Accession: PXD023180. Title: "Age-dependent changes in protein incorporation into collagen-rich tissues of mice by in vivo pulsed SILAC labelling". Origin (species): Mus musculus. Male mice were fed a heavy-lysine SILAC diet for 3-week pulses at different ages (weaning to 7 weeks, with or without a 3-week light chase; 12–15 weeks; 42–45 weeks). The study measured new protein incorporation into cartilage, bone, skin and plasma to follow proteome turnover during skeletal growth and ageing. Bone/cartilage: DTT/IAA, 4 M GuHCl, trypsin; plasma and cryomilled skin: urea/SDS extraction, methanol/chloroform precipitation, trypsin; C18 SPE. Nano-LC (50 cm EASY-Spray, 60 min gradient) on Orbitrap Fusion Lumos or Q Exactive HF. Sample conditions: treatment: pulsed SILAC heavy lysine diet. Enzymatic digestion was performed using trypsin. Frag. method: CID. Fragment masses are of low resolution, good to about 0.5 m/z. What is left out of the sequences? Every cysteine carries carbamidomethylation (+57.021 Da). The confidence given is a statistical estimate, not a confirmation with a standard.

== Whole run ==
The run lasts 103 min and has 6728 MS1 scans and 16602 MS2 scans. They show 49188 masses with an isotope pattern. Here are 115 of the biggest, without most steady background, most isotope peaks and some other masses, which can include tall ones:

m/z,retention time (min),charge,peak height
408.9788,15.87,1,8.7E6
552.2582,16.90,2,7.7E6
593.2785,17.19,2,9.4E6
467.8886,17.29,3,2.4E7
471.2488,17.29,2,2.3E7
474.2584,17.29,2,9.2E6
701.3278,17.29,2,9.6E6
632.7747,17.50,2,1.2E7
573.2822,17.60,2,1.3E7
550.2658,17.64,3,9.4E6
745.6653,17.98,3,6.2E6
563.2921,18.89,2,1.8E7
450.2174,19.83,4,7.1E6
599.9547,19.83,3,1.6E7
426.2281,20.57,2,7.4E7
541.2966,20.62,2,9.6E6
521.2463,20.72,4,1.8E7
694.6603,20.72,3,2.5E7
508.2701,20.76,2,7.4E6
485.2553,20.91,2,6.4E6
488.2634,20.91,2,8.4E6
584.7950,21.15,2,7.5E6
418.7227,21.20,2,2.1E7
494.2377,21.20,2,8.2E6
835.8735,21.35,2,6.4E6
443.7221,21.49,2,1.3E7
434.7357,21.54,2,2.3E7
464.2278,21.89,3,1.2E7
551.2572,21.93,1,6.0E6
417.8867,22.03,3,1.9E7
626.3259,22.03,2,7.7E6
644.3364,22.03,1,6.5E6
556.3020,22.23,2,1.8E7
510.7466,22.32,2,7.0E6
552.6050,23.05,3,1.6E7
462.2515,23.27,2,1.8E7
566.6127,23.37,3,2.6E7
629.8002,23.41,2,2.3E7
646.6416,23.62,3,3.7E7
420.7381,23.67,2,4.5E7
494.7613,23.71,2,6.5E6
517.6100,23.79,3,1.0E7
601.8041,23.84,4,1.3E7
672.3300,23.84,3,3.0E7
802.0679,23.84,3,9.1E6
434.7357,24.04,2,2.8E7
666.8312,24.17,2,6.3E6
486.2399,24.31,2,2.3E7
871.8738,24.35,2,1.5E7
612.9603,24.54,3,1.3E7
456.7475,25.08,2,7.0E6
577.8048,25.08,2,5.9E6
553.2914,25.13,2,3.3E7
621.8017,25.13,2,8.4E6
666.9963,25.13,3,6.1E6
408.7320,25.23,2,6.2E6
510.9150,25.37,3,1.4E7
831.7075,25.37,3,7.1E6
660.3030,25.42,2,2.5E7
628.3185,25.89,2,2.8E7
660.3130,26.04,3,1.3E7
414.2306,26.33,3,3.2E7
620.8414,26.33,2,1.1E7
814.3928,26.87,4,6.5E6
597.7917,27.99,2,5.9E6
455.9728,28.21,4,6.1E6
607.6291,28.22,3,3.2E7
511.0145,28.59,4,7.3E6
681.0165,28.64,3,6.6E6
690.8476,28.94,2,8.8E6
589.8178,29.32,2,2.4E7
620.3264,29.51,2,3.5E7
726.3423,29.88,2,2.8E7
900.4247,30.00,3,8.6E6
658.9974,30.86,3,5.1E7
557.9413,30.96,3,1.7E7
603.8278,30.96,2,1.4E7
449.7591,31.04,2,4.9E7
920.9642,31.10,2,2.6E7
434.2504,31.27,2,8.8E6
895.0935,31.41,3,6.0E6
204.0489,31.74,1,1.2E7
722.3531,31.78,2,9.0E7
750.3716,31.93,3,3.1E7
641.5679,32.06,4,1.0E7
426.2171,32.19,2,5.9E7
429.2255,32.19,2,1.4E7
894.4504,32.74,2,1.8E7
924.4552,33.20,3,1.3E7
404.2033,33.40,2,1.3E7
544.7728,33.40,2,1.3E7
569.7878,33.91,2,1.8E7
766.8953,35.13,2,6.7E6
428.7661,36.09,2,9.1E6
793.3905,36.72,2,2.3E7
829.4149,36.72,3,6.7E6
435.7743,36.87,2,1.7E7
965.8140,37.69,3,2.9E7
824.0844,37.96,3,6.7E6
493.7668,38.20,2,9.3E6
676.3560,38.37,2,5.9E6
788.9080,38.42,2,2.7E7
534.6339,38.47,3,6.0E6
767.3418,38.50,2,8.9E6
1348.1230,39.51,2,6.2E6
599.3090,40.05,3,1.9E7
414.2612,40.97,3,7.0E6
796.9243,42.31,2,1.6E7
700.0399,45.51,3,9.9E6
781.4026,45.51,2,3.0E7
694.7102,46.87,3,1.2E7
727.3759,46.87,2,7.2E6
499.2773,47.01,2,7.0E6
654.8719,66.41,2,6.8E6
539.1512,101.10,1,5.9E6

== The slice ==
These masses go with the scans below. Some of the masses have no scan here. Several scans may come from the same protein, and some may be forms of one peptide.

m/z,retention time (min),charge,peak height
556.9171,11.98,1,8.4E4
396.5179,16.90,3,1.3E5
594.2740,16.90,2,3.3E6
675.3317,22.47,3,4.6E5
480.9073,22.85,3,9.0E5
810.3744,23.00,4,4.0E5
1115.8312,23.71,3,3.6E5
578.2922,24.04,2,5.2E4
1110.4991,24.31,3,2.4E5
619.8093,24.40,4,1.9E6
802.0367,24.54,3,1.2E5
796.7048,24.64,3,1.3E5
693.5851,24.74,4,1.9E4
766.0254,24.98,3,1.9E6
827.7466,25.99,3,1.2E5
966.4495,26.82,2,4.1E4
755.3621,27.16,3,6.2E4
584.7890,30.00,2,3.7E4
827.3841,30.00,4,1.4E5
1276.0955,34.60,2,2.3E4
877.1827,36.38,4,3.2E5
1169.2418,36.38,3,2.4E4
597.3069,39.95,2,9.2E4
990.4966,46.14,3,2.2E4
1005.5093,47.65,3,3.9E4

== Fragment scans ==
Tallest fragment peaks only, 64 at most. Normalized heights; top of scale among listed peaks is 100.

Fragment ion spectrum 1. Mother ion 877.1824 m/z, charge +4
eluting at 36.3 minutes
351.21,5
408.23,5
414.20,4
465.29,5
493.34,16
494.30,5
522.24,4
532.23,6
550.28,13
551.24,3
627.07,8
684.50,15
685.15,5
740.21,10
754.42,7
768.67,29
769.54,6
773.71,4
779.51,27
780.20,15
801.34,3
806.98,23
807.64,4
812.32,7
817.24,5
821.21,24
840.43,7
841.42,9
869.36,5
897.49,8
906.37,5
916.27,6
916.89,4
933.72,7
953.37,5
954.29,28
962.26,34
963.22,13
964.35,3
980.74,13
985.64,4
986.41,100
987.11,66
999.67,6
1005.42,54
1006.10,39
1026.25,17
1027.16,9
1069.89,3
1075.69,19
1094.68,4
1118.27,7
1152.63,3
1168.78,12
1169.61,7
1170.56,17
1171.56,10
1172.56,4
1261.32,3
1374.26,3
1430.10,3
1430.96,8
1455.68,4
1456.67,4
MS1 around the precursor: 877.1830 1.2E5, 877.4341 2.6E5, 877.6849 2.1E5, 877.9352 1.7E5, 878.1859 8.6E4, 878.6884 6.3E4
Fragment assignments:
841.42 → y8
627.07 → y13^2+
768.67 → y16^2+ +P(+15.99)GL
840.43 → y18^2+ +GS
962.26 → y21^2+ +GEG
1026.25 → y22^2+ +K
684.50 → y22^3+
1168.78 → y25^2+ +P(+15.99)GD
779.51 → y25^3+
1261.32 → y27^2+ +GQ
1430.10 → y31^2+
1005.42 → y33^3+ +GP
493.34 → b6
550.28 → b7 +G
817.24 → b10 +PP(+15.99)G
985.64 → b12 +PA
1170.56 → b14 +GQ
1455.68 → b17 +P(+15.99)GD
821.21 → b19^2+ +KG
532.23 → b7-18
1152.63 → b14-18
465.29 → a6
986.41 → b23^2+ or y32^3+
494.30 → b6 isotope
551.24 → b7 isotope
1171.56 → b14 isotope
1456.67 → b17 isotope
Best hit: GPAGPIGPP(+15.99)GPAGQP(+15.99)GDKGEGGSP(+15.99)GLP(+15.99)GIAGPRGGP(+15.99)GER (confidence 65%)
From: Collagen alpha-1(III) chain (Col3a1, P08121), if the peptide is right

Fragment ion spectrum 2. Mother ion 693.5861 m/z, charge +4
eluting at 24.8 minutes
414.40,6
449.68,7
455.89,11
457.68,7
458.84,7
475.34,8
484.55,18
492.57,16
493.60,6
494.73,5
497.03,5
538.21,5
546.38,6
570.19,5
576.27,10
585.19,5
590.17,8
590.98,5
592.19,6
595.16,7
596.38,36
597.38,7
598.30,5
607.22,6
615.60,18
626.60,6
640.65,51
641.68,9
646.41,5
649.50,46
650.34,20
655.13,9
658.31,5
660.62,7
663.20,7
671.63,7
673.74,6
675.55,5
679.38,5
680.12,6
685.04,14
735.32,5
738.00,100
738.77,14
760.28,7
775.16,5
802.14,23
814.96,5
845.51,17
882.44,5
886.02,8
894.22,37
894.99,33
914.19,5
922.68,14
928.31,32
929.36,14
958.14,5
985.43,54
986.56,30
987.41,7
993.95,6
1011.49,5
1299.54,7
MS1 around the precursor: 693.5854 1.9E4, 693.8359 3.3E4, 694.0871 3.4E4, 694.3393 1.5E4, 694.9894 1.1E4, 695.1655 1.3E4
Fragment assignments: nothing assigned
Best hit: no reliable match

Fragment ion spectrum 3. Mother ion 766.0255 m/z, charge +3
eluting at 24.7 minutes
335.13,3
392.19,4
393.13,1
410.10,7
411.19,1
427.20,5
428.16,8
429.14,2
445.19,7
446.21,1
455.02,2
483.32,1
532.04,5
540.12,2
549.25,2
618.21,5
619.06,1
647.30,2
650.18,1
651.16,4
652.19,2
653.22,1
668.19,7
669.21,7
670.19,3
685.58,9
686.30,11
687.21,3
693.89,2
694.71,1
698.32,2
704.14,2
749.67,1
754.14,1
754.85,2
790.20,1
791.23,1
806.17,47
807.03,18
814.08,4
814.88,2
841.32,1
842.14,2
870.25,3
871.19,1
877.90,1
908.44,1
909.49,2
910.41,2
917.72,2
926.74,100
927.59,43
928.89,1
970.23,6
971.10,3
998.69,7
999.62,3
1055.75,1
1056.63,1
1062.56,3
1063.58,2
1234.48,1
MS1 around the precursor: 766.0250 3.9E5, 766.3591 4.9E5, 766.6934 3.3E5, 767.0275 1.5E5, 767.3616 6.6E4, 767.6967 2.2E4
Fragment assignments:
698.32 → y8
1062.56 → y12
685.58 → y15^2+ +P(+15.99)GH
806.17 → y18^2+ +P(+15.99)GA
970.23 → y22^2+
998.69 → y23^2+ +G
686.30 → b8
1234.48 → b14
668.19 → b8-18
669.21 → b8-17
926.74 → y21^2+ or b21^2+
670.19 → b8-17 isotope
687.21 → b8 isotope
1063.58 → y12 isotope
Best hit: GENGSP(+15.99)GAP(+15.99)GAP(+15.99)GHPGPP(+15.99)GPVGPSGK (confidence 65%)
From: Collagen alpha-1(III) chain (Col3a1, P08121), if the peptide is right

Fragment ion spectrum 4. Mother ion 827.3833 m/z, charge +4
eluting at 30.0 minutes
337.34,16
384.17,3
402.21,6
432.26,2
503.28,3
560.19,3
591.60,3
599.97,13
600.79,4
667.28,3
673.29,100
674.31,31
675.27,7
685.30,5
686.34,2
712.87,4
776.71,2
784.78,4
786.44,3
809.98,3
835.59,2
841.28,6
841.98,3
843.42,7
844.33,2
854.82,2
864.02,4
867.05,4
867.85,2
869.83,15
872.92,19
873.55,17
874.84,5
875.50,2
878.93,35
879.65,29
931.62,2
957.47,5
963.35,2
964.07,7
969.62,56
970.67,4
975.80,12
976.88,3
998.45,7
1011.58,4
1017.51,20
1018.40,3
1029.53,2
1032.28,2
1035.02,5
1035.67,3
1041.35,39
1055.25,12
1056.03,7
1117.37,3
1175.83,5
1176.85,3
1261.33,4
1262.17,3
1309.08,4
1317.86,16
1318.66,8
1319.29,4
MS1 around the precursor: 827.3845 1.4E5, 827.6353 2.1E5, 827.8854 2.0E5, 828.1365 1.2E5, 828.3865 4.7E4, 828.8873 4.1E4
Fragment assignments:
432.26 → y4
503.28 → y5 +A
560.19 → y6 +G
673.29 → y7 +P(+15.99)
337.34 → y7^2+
786.44 → y8 +L
843.42 → y9 +G
957.47 → y10 +N
599.97 → y13^2+ +P(+15.99)GA
969.62 → y31^3+
1017.51 → y33^3+ +GS
402.21 → b5
685.30 → b8 +P(+15.99)GI
869.83 → b19^2+
1055.25 → b23^2+
1261.33 → b28^2+
1317.86 → b29^2+ +L
878.93 → b29^3+
384.17 → b5-18
667.28 → b8-18
872.92 → b29-18^3+
674.31 → y7 isotope
686.34 → b8 isotope
844.33 → y9 isotope
Best hit: GEAGSP(+15.99)GIP(+15.99)GPKGEDGKDGSPGEP(+15.99)GANGLP(+15.99)GAAGER (confidence 20%); GEAGSP(+15.99)GIP(+15.99)GPKGEDGKDGSP(+15.99)GEPGANGLP(+15.99)GAAGER (confidence 15%)
Too few site-determining ions to place the modification firmly.
From: Collagen alpha-1(III) chain (Col3a1, P08121), if the peptide is right

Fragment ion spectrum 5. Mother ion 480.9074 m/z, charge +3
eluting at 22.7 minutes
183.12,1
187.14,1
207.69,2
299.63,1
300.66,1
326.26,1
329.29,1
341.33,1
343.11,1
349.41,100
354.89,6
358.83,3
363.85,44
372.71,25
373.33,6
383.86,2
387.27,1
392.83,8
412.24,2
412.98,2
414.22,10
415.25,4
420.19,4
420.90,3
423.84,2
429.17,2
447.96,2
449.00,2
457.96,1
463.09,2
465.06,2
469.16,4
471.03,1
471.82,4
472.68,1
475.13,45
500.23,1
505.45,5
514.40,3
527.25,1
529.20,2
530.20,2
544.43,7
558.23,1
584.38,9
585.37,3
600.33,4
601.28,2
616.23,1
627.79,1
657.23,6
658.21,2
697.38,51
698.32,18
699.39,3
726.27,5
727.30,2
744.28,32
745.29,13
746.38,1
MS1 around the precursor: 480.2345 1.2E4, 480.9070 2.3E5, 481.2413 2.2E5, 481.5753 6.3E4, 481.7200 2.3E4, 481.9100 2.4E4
Fragment assignments:
414.22 → y4
584.38 → y6 +GI
697.38 → y7 +P(+15.99)
349.41 → y7^2+
392.83 → y8^2+ +S
529.20 → b5
600.33 → b6 +A
657.23 → b7 +G
744.28 → b8 +S
372.71 → b8^2+
429.17 → b9^2+ +P(+15.99)
514.40 → b11^2+ +GI
726.27 → b8-18
363.85 → b8-18^2+
420.19 → b9-18^2+
475.13 → prec-18^3+
415.25 → y4 isotope
585.37 → y6 isotope
601.28 → b6 isotope
658.21 → b7 isotope
698.32 → y7 isotope
727.30 → b8-18 isotope
745.29 → b8 isotope
Best hit: GERGEAGSP(+15.99)GIP(+15.99)GPK (confidence 70%); GERGEAGSP(+15.99)GIPGP(+15.99)K (confidence 5%)
Too few site-determining ions to place the modification firmly.
From: Collagen alpha-1(III) chain (Col3a1, P08121), if the peptide is right

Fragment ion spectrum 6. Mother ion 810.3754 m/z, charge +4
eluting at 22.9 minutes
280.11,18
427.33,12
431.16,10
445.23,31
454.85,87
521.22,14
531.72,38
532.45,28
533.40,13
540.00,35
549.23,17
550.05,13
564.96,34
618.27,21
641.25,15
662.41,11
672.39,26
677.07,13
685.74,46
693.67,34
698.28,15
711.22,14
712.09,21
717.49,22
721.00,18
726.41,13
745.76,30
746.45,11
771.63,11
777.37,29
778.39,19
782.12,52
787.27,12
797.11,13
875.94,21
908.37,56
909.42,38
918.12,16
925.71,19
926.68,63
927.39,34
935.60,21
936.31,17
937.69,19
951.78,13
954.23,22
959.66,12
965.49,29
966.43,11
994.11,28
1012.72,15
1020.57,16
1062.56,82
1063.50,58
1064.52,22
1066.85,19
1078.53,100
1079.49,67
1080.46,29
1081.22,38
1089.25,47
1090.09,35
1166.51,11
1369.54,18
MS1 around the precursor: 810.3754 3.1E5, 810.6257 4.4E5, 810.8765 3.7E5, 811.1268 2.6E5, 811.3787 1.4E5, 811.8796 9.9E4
Fragment assignments:
445.23 → y5
641.25 → y7 +PV
698.28 → y8 +G
908.37 → y10 +PP(+15.99)
454.85 → y10^2+
965.49 → y11 +G
1062.56 → y12 +P
721.00 → y16^2+
926.68 → y21^2+
994.11 → y33^3+
672.39 → b8
787.27 → b9 +D
935.60 → b21^2+
1020.57 → b23^2+ +P(+15.99)G
1089.25 → b24^2+ +H
726.41 → b24^3+
1012.72 → b34^3+
531.72 → y12^2+ or y18-18^3+
1369.54 → y15 or b15-18
909.42 → y10 isotope
966.43 → y11 isotope
1063.50 → y12 isotope
Best hit: DGSP(+15.99)GGKGDRGENGSP(+15.99)GAP(+15.99)GAP(+15.99)GHPGPP(+15.99)GPVGPSGK (confidence 20%); DGSP(+15.99)GGKGDRGENGSP(+15.99)GAP(+15.99)GAPGHP(+15.99)GPP(+15.99)GPVGPSGK (confidence 5%)
Too few site-determining ions to place the modification firmly.
From: Collagen alpha-1(III) chain (Col3a1, P08121), if the peptide is right

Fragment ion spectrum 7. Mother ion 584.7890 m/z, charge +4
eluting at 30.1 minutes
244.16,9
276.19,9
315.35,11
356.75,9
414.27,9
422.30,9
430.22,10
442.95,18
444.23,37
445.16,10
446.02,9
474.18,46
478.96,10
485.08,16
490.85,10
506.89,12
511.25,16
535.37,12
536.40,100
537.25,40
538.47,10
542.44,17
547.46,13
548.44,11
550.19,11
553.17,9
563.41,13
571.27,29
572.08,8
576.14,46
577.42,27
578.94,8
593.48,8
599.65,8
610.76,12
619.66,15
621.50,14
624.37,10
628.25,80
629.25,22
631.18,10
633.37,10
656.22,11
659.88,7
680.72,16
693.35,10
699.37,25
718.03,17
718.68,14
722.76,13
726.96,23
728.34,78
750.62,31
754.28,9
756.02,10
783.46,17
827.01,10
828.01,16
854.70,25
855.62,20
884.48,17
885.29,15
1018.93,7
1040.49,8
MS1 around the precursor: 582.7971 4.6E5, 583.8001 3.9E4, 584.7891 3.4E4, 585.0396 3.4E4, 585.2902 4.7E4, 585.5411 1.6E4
Fragment assignments: nothing assigned
Best hit: none found

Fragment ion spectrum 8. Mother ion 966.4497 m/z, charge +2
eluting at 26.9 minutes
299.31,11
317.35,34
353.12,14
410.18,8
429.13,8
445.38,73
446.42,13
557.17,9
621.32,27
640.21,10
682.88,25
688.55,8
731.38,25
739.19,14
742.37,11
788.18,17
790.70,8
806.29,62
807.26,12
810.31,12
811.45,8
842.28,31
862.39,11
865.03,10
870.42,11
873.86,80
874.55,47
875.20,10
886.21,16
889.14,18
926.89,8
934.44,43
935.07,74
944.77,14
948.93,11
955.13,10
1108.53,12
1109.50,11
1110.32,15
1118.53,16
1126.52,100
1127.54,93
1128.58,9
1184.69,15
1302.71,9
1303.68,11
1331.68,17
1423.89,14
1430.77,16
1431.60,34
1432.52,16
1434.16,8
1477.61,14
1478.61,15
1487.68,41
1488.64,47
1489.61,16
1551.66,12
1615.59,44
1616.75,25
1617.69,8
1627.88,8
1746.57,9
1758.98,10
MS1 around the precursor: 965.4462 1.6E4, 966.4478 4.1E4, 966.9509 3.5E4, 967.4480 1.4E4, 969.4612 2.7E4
Fragment assignments:
317.35 → y3 +P(+15.99)GK
445.38 → y5 +GA
731.38 → y8 +GND
1126.52 → y12
1477.61 → y15 +M(+15.99)GF
873.86 → y18^2+ +P(+15.99)GV
806.29 → b8
1487.68 → b15
1615.59 → b17 +GA
1108.53 → y12-18
1184.69 → b12-17
299.31 → b3 or y3-18
865.03 → b18^2+ or y18-18^2+
446.42 → y5 isotope
807.26 → b8 isotope
1109.50 → y12-18 isotope
1478.61 → y15 isotope
1616.75 → b17 isotope
Best hit: GQP(+15.99)GVM(+15.99)GFP(+15.99)GPKGNDGAP(+15.99)GK (confidence 35%); GQP(+15.99)GVM(+15.99)GFPGP(+15.99)KGNDGAP(+15.99)GK (confidence 5%)
Too few site-determining ions to place the modification firmly.
From: Collagen alpha-1(III) chain (Col3a1, P08121), if the peptide is right

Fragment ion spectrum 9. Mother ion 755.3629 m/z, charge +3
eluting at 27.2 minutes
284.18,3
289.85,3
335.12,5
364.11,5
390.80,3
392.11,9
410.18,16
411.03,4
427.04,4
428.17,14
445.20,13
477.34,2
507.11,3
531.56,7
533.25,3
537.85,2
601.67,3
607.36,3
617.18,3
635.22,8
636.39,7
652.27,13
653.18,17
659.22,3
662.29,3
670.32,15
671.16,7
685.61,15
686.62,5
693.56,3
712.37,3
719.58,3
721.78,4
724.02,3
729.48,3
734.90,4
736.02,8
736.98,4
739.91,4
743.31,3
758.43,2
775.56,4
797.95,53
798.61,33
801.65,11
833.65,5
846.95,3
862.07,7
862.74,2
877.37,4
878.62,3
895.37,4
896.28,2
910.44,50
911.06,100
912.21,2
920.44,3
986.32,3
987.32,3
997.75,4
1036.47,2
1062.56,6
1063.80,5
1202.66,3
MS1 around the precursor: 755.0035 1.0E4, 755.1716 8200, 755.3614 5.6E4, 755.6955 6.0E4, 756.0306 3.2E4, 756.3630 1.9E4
Fragment assignments:
1062.56 → y12
685.61 → y15^2+ +P(+15.99)GH
797.95 → y18^2+ +PGA
833.65 → y19^2+ +A
862.07 → y20^2+ +G
670.32 → b8
895.37 → b11 +PGA
533.25 → b13^2+ +P(+15.99)G
1202.66 → b14 +H
652.27 → b8-18
653.18 → b8-17
877.37 → b11-18
428.17 → b5-17 or y5-17
445.20 → y5 or b5
910.44 → y21^2+ or b21^2+
671.16 → b8 isotope
896.28 → b11 isotope
Best hit: GENGSPGAPGAP(+15.99)GHP(+15.99)GPPGPVGPSGK (confidence 30%); GENGSPGAPGAP(+15.99)GHPGPP(+15.99)GPVGPSGK (confidence 5%)
Too few site-determining ions to place the modification firmly.
From: Collagen alpha-1(III) chain (Col3a1, P08121), if the peptide is right

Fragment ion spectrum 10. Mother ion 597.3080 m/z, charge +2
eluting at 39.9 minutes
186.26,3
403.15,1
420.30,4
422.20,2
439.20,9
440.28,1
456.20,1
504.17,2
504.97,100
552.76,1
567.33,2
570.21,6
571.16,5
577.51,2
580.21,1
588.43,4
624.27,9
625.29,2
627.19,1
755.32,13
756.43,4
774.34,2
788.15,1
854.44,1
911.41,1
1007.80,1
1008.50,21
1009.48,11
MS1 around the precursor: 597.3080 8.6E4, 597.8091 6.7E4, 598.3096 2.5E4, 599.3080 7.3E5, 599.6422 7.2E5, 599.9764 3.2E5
Fragment assignments:
420.30 → y4
567.33 → y5 +F
624.27 → y6 +G
755.32 → y7 +M
1008.50 → y10 +PGV
504.97 → y10^2+
439.20 → b5
570.21 → b6 +M
774.34 → b8 +GF
422.20 → b5-17
588.43 → prec-18^2+
440.28 → b5 isotope
625.29 → y6 isotope
1009.48 → y10 isotope
Best hit: GQPGVMGFP(+15.99)GPK(+6.02) (confidence 85%); GQPGVMGFPGP(+15.99)K(+6.02) (confidence 5%)
Too few site-determining ions to place the modification firmly.
From: Collagen alpha-1(III) chain (Col3a1, P08121) (or a close relative)

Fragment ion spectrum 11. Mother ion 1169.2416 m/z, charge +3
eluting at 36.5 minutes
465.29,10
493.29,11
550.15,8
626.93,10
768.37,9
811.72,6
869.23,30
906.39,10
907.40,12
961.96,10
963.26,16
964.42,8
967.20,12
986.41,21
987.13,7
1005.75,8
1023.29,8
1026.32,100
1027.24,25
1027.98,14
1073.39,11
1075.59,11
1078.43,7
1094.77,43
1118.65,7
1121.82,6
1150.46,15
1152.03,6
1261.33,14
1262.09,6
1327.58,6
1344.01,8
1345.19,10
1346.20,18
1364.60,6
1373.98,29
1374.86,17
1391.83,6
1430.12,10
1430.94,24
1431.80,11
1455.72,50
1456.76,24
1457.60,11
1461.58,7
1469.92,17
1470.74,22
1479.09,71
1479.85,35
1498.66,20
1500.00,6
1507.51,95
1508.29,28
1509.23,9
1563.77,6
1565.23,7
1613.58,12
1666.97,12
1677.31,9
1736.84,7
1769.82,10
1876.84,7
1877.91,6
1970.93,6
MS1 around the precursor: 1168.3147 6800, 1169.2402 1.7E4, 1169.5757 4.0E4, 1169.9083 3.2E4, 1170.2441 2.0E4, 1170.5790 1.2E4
Fragment assignments:
626.93 → y13^2+
768.37 → y16^2+ +P(+15.99)GL
1736.84 → y19 +GGS
869.23 → y19^2+
961.96 → y21^2+ +GE
1026.32 → y22^2+ +K
1261.33 → y27^2+
1345.19 → y29^2+ +PA
1373.98 → y30^2+ +G
1430.12 → y31^2+ +P(+15.99)
1479.09 → y32^2+ +P
1507.51 → y33^2+ +G
1563.77 → y34^2+ +I
1150.46 → y38^3+
493.29 → b6
550.15 → b7 +G
1455.72 → b17
1769.82 → b20 +KGE
1970.93 → b23 +GGS
1364.60 → y30-18^2+
1469.92 → y32-18^2+
1118.65 → b26-18^2+
465.29 → a6
986.41 → y32^3+ or b23^2+
1498.66 → y33-17^2+ or y33-18^2+
1456.76 → b17 isotope
Best hit: GPAGPIGPP(+15.99)GPAGQP(+15.99)GDKGEGGSP(+15.99)GLP(+15.99)GIAGPRGGP(+15.99)GER (confidence 35%)
From: Collagen alpha-1(III) chain (Col3a1, P08121), if the peptide is right

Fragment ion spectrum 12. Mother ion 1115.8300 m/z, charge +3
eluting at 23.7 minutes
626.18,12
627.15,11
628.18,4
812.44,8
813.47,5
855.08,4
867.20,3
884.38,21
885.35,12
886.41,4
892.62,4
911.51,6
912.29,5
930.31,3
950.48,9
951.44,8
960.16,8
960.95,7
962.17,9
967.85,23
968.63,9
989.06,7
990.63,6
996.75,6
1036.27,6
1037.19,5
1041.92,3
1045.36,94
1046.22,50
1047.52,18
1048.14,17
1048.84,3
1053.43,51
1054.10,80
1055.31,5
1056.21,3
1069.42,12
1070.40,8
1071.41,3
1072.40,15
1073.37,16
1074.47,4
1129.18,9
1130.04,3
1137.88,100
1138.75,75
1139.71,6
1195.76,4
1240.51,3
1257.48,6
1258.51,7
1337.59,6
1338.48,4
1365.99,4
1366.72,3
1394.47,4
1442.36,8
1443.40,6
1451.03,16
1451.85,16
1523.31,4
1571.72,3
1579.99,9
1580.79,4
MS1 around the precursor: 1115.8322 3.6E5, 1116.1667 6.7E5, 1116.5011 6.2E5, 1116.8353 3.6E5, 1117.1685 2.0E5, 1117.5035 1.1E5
Fragment assignments:
950.48 → y10
626.18 → y13^2+ +SGR
855.08 → y18^2+
911.51 → y19^2+ +P(+15.99)
1045.36 → y22^2+ +PGP(+15.99)
1137.88 → y24^2+ +GK
1451.03 → y31^2+
1053.43 → y34^3+ +P(+15.99)GS
1072.40 → b12
1257.48 → b14 +GK
1240.51 → b14-17
967.85 → y20^2+ or y31^3+
Best hit: GMP(+15.99)GSP(+15.99)GGP(+15.99)GNDGKPGP(+15.99)P(+15.99)GSQGESGRP(+15.99)GPPGP(+15.99)SGPR (confidence 20%); GM(+15.99)P(+15.99)GSPGGP(+15.99)GNDGKPGP(+15.99)P(+15.99)GSQGESGRP(+15.99)GPP(+15.99)GPSGPR (confidence 15%)
Too few site-determining ions to place the modification firmly.
From: Collagen alpha-1(III) chain (Col3a1, P08121), if the peptide is right

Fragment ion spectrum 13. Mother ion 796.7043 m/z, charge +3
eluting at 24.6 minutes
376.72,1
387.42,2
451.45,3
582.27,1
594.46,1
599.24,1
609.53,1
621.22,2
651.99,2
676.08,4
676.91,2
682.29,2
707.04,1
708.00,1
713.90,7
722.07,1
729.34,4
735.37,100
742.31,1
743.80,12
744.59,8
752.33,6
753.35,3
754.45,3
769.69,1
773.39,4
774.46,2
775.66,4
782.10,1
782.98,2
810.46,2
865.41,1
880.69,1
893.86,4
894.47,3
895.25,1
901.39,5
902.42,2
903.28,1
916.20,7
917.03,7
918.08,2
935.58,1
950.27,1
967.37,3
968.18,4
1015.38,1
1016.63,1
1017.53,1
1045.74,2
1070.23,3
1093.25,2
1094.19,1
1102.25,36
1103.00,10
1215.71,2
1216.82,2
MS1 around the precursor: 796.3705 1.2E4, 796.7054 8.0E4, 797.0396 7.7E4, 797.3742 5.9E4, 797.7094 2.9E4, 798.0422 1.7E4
Fragment assignments: nothing assigned
Best hit: not identified

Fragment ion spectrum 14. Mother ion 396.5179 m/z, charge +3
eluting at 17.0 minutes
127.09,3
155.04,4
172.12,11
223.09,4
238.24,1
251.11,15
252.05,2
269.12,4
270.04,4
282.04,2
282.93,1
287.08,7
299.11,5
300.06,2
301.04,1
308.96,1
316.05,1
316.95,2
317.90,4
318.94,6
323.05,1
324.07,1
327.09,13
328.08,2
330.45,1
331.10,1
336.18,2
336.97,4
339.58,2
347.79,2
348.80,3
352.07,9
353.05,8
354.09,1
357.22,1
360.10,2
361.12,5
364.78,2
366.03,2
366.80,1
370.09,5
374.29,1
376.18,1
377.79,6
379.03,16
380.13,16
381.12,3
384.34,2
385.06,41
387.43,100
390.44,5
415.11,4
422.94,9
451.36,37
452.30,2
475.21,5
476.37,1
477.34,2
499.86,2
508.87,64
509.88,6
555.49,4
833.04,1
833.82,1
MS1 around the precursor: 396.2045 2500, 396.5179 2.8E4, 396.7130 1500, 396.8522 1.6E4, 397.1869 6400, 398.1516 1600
Fragment assignments:
361.12 → y3 +GER
475.21 → y4 +N
387.43 → y7^2+ +P(+15.99)GK
422.94 → y8^2+ +A
451.36 → y9^2+ +G
508.87 → y10^2+ +D
172.12 → b2 +GN
415.11 → b5 +DGA
155.04 → b2-17
269.12 → b3-18
327.09 → b4-17
476.37 → y4 isotope
Best hit: GNDGAP(+15.99)GKNGER (confidence 75%)
From: Collagen alpha-1(III) chain (Col3a1, P08121), if the peptide is right

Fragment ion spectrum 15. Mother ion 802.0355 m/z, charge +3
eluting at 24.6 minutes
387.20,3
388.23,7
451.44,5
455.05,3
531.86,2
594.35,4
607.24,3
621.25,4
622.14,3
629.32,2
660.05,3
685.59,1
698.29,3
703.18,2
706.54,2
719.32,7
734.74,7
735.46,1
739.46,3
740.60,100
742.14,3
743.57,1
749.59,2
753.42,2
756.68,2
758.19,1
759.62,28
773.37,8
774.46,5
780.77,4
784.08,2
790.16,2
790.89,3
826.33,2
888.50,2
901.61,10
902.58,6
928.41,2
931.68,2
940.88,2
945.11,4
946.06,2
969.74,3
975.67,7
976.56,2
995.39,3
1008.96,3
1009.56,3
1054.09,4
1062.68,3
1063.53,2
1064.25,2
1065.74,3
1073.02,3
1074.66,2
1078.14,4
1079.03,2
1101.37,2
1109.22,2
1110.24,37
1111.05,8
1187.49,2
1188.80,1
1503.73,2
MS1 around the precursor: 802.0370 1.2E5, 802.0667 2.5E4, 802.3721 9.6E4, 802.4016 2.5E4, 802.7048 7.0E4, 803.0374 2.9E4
Fragment assignments:
773.37 → y7
387.20 → y7^2+
1187.49 → y12
594.35 → y12^2+
975.67 → y19^2+
1110.24 → y22^2+ +P(+15.99)GV
740.60 → y22^3+
1503.73 → b15
780.77 → b16^2+ +G
826.33 → y8-18
901.61 → b19^2+ or y9
774.46 → y7 isotope
Best hit: GQP(+15.99)GVM(+15.99)GFP(+15.99)GP(+15.99)KGNDGAP(+15.99)GKNGER (confidence 40%)
From: Collagen alpha-1(III) chain (Col3a1, P08121), if the peptide is right

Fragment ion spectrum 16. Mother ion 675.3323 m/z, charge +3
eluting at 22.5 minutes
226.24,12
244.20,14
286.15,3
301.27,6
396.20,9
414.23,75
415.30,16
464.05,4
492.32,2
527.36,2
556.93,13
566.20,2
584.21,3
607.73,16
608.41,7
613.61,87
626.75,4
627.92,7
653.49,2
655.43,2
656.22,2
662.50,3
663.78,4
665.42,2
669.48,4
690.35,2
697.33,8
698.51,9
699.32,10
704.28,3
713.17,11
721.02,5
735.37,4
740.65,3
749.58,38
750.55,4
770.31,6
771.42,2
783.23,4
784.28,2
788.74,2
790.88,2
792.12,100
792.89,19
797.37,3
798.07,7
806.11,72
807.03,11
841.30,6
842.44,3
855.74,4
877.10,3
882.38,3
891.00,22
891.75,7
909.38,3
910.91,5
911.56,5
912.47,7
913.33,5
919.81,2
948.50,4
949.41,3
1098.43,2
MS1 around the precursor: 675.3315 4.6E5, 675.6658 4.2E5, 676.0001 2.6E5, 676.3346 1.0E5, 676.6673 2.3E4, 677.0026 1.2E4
Fragment assignments:
244.20 → y2 +PK
301.27 → y3 +G
414.23 → y4 +P(+15.99)
527.36 → y5 +I
697.33 → y7 +P(+15.99)G
912.47 → y10 +AGS
1098.43 → y12 +GE
627.92 → y13^2+ +R
613.61 → y19^3+
770.31 → b8
749.58 → b16^2+
806.11 → b17^2+ +I
891.00 → b19^2+ +P(+15.99)G
396.20 → y4-18
909.38 → b9-17
556.93 → b11^2+ or y17^3+
415.30 → y4 isotope
771.42 → b8 isotope
913.33 → y10 isotope
Best hit: GEP(+15.99)GARGERGEAGSP(+15.99)GIP(+15.99)GPK (confidence 30%)
From: Collagen alpha-1(III) chain (Col3a1, P08121), if the peptide is right

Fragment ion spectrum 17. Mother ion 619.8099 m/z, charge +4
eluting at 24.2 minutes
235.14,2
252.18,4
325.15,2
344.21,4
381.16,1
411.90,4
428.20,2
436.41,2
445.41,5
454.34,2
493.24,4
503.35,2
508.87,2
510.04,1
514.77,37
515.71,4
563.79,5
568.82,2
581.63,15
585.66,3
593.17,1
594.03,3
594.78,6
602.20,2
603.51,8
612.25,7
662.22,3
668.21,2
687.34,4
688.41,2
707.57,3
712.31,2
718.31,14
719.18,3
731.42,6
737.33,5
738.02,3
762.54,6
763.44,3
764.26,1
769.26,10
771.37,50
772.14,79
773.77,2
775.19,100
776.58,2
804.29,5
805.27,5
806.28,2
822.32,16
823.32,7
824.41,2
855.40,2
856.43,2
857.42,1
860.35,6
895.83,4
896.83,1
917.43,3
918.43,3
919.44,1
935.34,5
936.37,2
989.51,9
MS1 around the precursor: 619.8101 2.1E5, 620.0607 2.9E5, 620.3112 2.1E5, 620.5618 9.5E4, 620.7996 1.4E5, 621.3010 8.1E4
Fragment assignments:
687.34 → y7
771.37 → y16^2+
514.77 → y16^3+
718.31 → y23^3+
775.19 → y25^3+ +P(+15.99)G
325.15 → b4
493.24 → b6 +PA
822.32 → b10
935.34 → b11 +I
855.40 → y9-18
917.43 → b11-18
688.41 → y7 isotope
823.32 → b10 isotope
936.37 → b11 isotope
Best hit: GPP(+15.99)GPAGTNGIP(+15.99)GTRGPSGEP(+15.99)GKNGAK (confidence 35%)
From: Collagen alpha-1(III) chain (Col3a1, P08121), if the peptide is right

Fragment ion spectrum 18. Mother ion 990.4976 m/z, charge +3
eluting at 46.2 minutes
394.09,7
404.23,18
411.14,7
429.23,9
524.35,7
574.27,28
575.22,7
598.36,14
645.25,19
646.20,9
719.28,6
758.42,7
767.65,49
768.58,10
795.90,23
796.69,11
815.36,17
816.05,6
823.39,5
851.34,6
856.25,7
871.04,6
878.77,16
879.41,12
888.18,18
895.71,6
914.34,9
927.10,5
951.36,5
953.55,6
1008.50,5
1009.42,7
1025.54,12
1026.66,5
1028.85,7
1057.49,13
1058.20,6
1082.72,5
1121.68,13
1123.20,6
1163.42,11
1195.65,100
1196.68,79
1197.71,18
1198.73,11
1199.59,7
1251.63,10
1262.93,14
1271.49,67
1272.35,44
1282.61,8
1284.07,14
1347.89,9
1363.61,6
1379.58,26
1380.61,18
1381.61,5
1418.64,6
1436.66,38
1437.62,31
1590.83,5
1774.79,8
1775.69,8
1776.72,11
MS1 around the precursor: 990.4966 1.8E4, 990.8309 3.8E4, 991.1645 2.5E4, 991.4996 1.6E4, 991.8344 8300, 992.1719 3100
Fragment assignments:
404.23 → y4
574.27 → y6 +GL
645.25 → y7 +A
815.36 → y9 +GI
1025.54 → y11 +PL
1082.72 → y12 +G
1195.65 → y13 +P(+15.99)
598.36 → y13^2+
1282.61 → y14 +S
1590.83 → y18
795.90 → y18^2+
895.71 → y20^2+ +AQ
1028.85 → y23^2+ +PP(+15.99)G
1057.49 → y24^2+ +G
1121.68 → y25^2+ +K
1271.49 → y28^2+ +P(+15.99)GE
1363.61 → y30^2+ +GQ
429.23 → b5
856.25 → b9
1251.63 → b14
1379.58 → b15 +Q
816.05 → b18^2+ +GPP
1774.79 → b20 +GS
888.18 → b20^2+
1284.07 → b29^2+
1008.50 → y11-17
411.14 → b5-18
878.77 → b20-18^2+
767.65 → y17^2+ or b17^2+
1163.42 → b13-17 or b26^2+
1436.66 → y16 or b16
575.22 → y6 isotope
646.20 → y7 isotope
1026.66 → y11 isotope
1196.68 → y13 isotope
1380.61 → b15 isotope
1775.69 → b20 isotope
Best hit: GDAGQP(+15.99)GEKGPP(+15.99)GAQGPPGSP(+15.99)GPLGIAGLTGAR (confidence 65%); GDAGQP(+15.99)GEKGP(+15.99)PGAQGPPGSP(+15.99)GPLGIAGLTGAR (confidence 10%)
Too few site-determining ions to place the modification firmly.
From: Collagen alpha-1(III) chain (Col3a1, P08121), if the peptide is right

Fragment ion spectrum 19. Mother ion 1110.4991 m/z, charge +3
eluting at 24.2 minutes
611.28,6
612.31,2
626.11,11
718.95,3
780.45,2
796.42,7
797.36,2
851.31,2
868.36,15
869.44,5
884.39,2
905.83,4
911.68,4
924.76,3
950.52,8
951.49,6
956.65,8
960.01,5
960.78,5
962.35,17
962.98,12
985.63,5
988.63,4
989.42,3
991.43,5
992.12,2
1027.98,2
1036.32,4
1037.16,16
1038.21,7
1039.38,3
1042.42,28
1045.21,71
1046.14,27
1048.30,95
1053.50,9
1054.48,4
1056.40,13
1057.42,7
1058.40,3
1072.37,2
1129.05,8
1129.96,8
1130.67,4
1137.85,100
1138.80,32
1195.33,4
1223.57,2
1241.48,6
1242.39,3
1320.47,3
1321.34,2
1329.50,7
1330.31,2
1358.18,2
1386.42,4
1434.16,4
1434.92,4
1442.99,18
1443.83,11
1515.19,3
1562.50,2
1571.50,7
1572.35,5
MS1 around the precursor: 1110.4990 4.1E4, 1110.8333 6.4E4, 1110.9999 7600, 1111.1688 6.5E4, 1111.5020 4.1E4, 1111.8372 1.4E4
Fragment assignments:
780.45 → y8
950.52 → y10 +P(+15.99)G
626.11 → y13^2+ +SGR
911.68 → y19^2+
960.01 → y20^2+ +P
988.63 → y21^2+ +G
1045.21 → y22^2+ +P(+15.99)
1137.85 → y24^2+ +GK
1195.33 → y25^2+ +D
1386.42 → y30^2+
1442.99 → y31^2+ +P(+15.99)
962.35 → y31^3+
1571.50 → y34^2+ +P(+15.99)GS
1048.30 → y34^3+
1056.40 → b12
1241.48 → b14 +GK
1223.57 → b14-18
951.49 → y10 isotope
1057.42 → b12 isotope
1242.39 → b14 isotope
Best hit: GMP(+15.99)GSP(+15.99)GGPGNDGKP(+15.99)GPP(+15.99)GSQGESGRP(+15.99)GPP(+15.99)GPSGPR (confidence 40%)
From: Collagen alpha-1(III) chain (Col3a1, P08121), if the peptide is right

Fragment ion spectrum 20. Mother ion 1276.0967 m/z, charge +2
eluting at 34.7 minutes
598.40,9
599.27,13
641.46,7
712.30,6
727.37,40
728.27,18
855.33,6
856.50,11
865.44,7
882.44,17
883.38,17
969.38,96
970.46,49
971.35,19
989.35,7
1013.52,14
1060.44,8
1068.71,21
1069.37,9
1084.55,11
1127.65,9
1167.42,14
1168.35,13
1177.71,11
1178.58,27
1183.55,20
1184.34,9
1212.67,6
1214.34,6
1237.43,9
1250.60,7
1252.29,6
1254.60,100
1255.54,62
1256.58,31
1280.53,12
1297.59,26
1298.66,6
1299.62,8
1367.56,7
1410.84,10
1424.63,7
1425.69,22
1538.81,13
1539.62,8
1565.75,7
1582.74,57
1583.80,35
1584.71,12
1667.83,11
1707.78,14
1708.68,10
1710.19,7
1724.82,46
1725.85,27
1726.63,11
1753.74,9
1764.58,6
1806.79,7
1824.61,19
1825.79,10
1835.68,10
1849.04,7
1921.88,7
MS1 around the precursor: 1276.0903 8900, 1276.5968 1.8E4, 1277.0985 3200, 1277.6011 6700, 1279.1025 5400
Fragment assignments:
727.37 → y7
855.33 → y9 +GA
969.38 → y10 +N
1084.55 → y11 +D
1254.60 → y13 +P(+15.99)G
1367.56 → y14 +L
1424.63 → y15 +G
1538.81 → y16 +N
1667.83 → y17 +E
1724.82 → y18 +G
1068.71 → y22^2+
1183.55 → y25^2+ +TGA
1013.52 → b11
1127.65 → b12 +N
1297.59 → b14 +GL
1410.84 → b15 +P(+15.99)
1582.74 → b17 +GD
1753.74 → b19 +NG
1707.78 → y18-17
1280.53 → b14-17
1565.75 → b17-17
1806.79 → b20-18
856.50 → a10
728.27 → y7 isotope
970.46 → y10 isotope
1255.54 → y13 isotope
1298.66 → b14 isotope
1539.62 → y16 isotope
1583.80 → b17 isotope
1708.68 → y18-17 isotope
1725.85 → y18 isotope
Best hit: GETGAP(+15.99)GLKGENGLP(+15.99)GDNGAP(+15.99)GPMGPR (confidence 50%); GETGAP(+15.99)GLKGENGLP(+15.99)GDNGAPGPM(+15.99)GPR (confidence 10%); GETGAP(+15.99)GLKGENGLP(+15.99)GDNGAPGP(+15.99)MGPR (confidence 5%); GETGAP(+15.99)GLKGENGLP(+15.99)GDNGAPGPMGP(+15.99)R (confidence 5%)
Too few site-determining ions to place the modification firmly.
From: Collagen alpha-1(III) chain (Col3a1, P08121), if the peptide is right

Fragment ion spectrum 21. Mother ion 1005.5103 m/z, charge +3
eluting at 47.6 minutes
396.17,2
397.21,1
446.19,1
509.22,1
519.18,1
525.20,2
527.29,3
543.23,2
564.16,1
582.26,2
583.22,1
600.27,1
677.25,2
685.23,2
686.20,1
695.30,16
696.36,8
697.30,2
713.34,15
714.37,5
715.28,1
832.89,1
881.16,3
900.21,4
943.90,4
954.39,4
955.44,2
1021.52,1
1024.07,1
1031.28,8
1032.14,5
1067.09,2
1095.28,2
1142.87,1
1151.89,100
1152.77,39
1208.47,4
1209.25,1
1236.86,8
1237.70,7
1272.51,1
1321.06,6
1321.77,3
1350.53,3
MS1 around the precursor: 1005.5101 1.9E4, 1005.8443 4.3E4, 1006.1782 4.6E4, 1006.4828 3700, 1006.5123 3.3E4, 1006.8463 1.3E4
Fragment assignments:
1031.28 → y22^2+
1151.89 → y25^2+ +P(+15.99)GA
1236.86 → y27^2+ +GI
1321.06 → y29^2+ +PA
713.34 → b8
954.39 → b11 +P(+15.99)GA
1350.53 → b15
525.20 → b6-18
695.30 → b8-18 or b16-18^2+
714.37 → b8 isotope
955.44 → b11 isotope
Best hit: GEMGPAGIP(+15.99)GAP(+15.99)GLIGARGPP(+15.99)GPAGTNGIP(+15.99)GTR (confidence 35%)
From: Collagen alpha-1(III) chain (Col3a1, P08121), if the peptide is right

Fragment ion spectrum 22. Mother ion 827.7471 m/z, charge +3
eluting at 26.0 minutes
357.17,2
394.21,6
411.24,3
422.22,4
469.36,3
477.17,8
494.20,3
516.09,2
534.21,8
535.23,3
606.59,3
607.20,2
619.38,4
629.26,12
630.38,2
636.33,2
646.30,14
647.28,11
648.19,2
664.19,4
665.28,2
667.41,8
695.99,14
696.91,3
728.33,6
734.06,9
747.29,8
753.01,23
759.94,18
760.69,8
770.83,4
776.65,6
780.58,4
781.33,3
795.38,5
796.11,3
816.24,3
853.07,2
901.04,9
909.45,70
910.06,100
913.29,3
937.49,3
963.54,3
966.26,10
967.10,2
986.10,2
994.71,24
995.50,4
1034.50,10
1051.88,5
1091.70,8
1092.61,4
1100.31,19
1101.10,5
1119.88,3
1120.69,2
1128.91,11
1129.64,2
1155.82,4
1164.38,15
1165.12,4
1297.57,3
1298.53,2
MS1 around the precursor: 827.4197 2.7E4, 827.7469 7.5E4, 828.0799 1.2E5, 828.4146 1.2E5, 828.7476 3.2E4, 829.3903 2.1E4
Fragment assignments:
937.49 → y10
695.99 → y15^2+
759.94 → y16^2+ +K
909.45 → y19^2+ +P(+15.99)GE
966.26 → y20^2+ +I
994.71 → y21^2+ +G
1100.31 → y23^2+ +PN
734.06 → y23^3+
1128.91 → y24^2+ +G
753.01 → y24^3+
1164.38 → y25^2+ +A
494.20 → b6
963.54 → b11
477.17 → b6-17
646.30 → b8-18
534.21 → b7-17 or y11^2+
Best hit: GPAGPNGIP(+15.99)GEKGPP(+15.99)GERGGP(+15.99)GPAGPR (confidence 60%)
From: Collagen alpha-1(III) chain (Col3a1, P08121), if the peptide is right

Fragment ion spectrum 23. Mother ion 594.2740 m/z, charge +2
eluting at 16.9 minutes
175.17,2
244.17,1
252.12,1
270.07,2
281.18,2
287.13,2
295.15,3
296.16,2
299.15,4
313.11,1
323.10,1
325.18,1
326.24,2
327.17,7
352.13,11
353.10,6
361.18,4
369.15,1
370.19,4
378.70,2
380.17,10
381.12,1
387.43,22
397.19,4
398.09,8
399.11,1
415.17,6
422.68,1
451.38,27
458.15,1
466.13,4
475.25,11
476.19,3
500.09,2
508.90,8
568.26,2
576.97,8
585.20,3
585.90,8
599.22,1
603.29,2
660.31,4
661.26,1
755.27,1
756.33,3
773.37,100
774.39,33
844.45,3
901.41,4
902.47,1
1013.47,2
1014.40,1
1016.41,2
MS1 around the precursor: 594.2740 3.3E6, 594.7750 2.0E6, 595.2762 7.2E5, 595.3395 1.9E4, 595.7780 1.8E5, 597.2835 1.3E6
Fragment assignments:
361.18 → y3 +GER
475.25 → y4 +N
603.29 → y5 +K
660.31 → y6 +G
773.37 → y7 +P(+15.99)
387.43 → y7^2+
844.45 → y8 +A
901.41 → y9 +G
451.38 → y9^2+
1016.41 → y10 +D
508.90 → y10^2+
415.17 → b5
585.20 → b7 +P(+15.99)G
756.33 → y7-17
326.24 → b4-18
327.17 → b4-17
397.19 → b5-18
398.09 → b5-17
399.11 → b5-17 isotope
476.19 → y4 isotope
661.26 → y6 isotope
774.39 → y7 isotope
902.47 → y9 isotope
Best hit: GNDGAP(+15.99)GKNGER (confidence 90%)
From: Collagen alpha-1(III) chain (Col3a1, P08121)

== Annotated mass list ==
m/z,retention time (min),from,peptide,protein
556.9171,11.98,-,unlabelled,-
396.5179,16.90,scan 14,GNDGAP(+15.99)GKNGER (uncertain),"Col3a1, if the peptide is right"
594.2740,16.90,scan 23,GNDGAP(+15.99)GKNGER,Col3a1
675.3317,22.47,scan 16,GEP(+15.99)GARGERGEAGSP(+15.99)GIP(+15.99)GPK (only a guess),"Col3a1, if the peptide is right"
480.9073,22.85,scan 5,GERGEAGSP(+15.99)GIP(+15.99)GPK (uncertain),"Col3a1, if the peptide is right"
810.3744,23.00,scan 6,DGSP(+15.99)GGKGDRGENGSP(+15.99)GAP(+15.99)GAP(+15.99)GHPGPP(+15.99)GPVGPSGK (only a guess),"Col3a1, if the peptide is right"
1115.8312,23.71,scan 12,GMP(+15.99)GSP(+15.99)GGP(+15.99)GNDGKPGP(+15.99)P(+15.99)GSQGESGRP(+15.99)GPPGP(+15.99)SGPR (only a guess),"Col3a1, if the peptide is right"
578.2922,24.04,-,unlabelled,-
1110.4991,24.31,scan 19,GMP(+15.99)GSP(+15.99)GGPGNDGKP(+15.99)GPP(+15.99)GSQGESGRP(+15.99)GPP(+15.99)GPSGPR (only a guess),"Col3a1, if the peptide is right"
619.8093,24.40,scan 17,GPP(+15.99)GPAGTNGIP(+15.99)GTRGPSGEP(+15.99)GKNGAK (only a guess),"Col3a1, if the peptide is right"
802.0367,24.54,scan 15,GQP(+15.99)GVM(+15.99)GFP(+15.99)GP(+15.99)KGNDGAP(+15.99)GKNGER (only a guess),"Col3a1, if the peptide is right"
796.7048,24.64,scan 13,unlabelled,-
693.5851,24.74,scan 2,unlabelled,-
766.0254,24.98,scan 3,GENGSP(+15.99)GAP(+15.99)GAP(+15.99)GHPGPP(+15.99)GPVGPSGK (uncertain),"Col3a1, if the peptide is right"
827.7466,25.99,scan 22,GPAGPNGIP(+15.99)GEKGPP(+15.99)GERGGP(+15.99)GPAGPR (uncertain),"Col3a1, if the peptide is right"
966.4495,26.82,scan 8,GQP(+15.99)GVM(+15.99)GFP(+15.99)GPKGNDGAP(+15.99)GK (only a guess),"Col3a1, if the peptide is right"
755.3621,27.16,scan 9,GENGSPGAPGAP(+15.99)GHP(+15.99)GPPGPVGPSGK (only a guess),"Col3a1, if the peptide is right"
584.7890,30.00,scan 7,unlabelled,-
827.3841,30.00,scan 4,GEAGSP(+15.99)GIP(+15.99)GPKGEDGKDGSPGEP(+15.99)GANGLP(+15.99)GAAGER (only a guess),"Col3a1, if the peptide is right"
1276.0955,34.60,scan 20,GETGAP(+15.99)GLKGENGLP(+15.99)GDNGAP(+15.99)GPMGPR (only a guess),"Col3a1, if the peptide is right"
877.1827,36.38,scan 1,GPAGPIGPP(+15.99)GPAGQP(+15.99)GDKGEGGSP(+15.99)GLP(+15.99)GIAGPRGGP(+15.99)GER (uncertain),"Col3a1, if the peptide is right"
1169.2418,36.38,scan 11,GPAGPIGPP(+15.99)GPAGQP(+15.99)GDKGEGGSP(+15.99)GLP(+15.99)GIAGPRGGP(+15.99)GER (only a guess),"Col3a1, if the peptide is right"
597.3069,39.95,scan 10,GQPGVMGFP(+15.99)GPK(+6.02) (site uncertain),Col3a1 (or a close relative)
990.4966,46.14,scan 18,GDAGQP(+15.99)GEKGPP(+15.99)GAQGPPGSP(+15.99)GPLGIAGLTGAR (uncertain),"Col3a1, if the peptide is right"
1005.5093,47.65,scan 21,GEMGPAGIP(+15.99)GAP(+15.99)GLIGARGPP(+15.99)GPAGTNGIP(+15.99)GTR (only a guess),"Col3a1, if the peptide is right"

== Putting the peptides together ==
- Scans 10 and 23: 2 peptides of Collagen alpha-1(III) chain (Col3a1, P08121). These scans cover residues 572-595 of its 1464 residues. 1 of the peptides could also come from a close relative. Scans 1, 3, 4, 5, 6, 8, 9, 11, 12, 14, 15, 16, 17, 18, 19, 20, 21 and 22 may belong here too.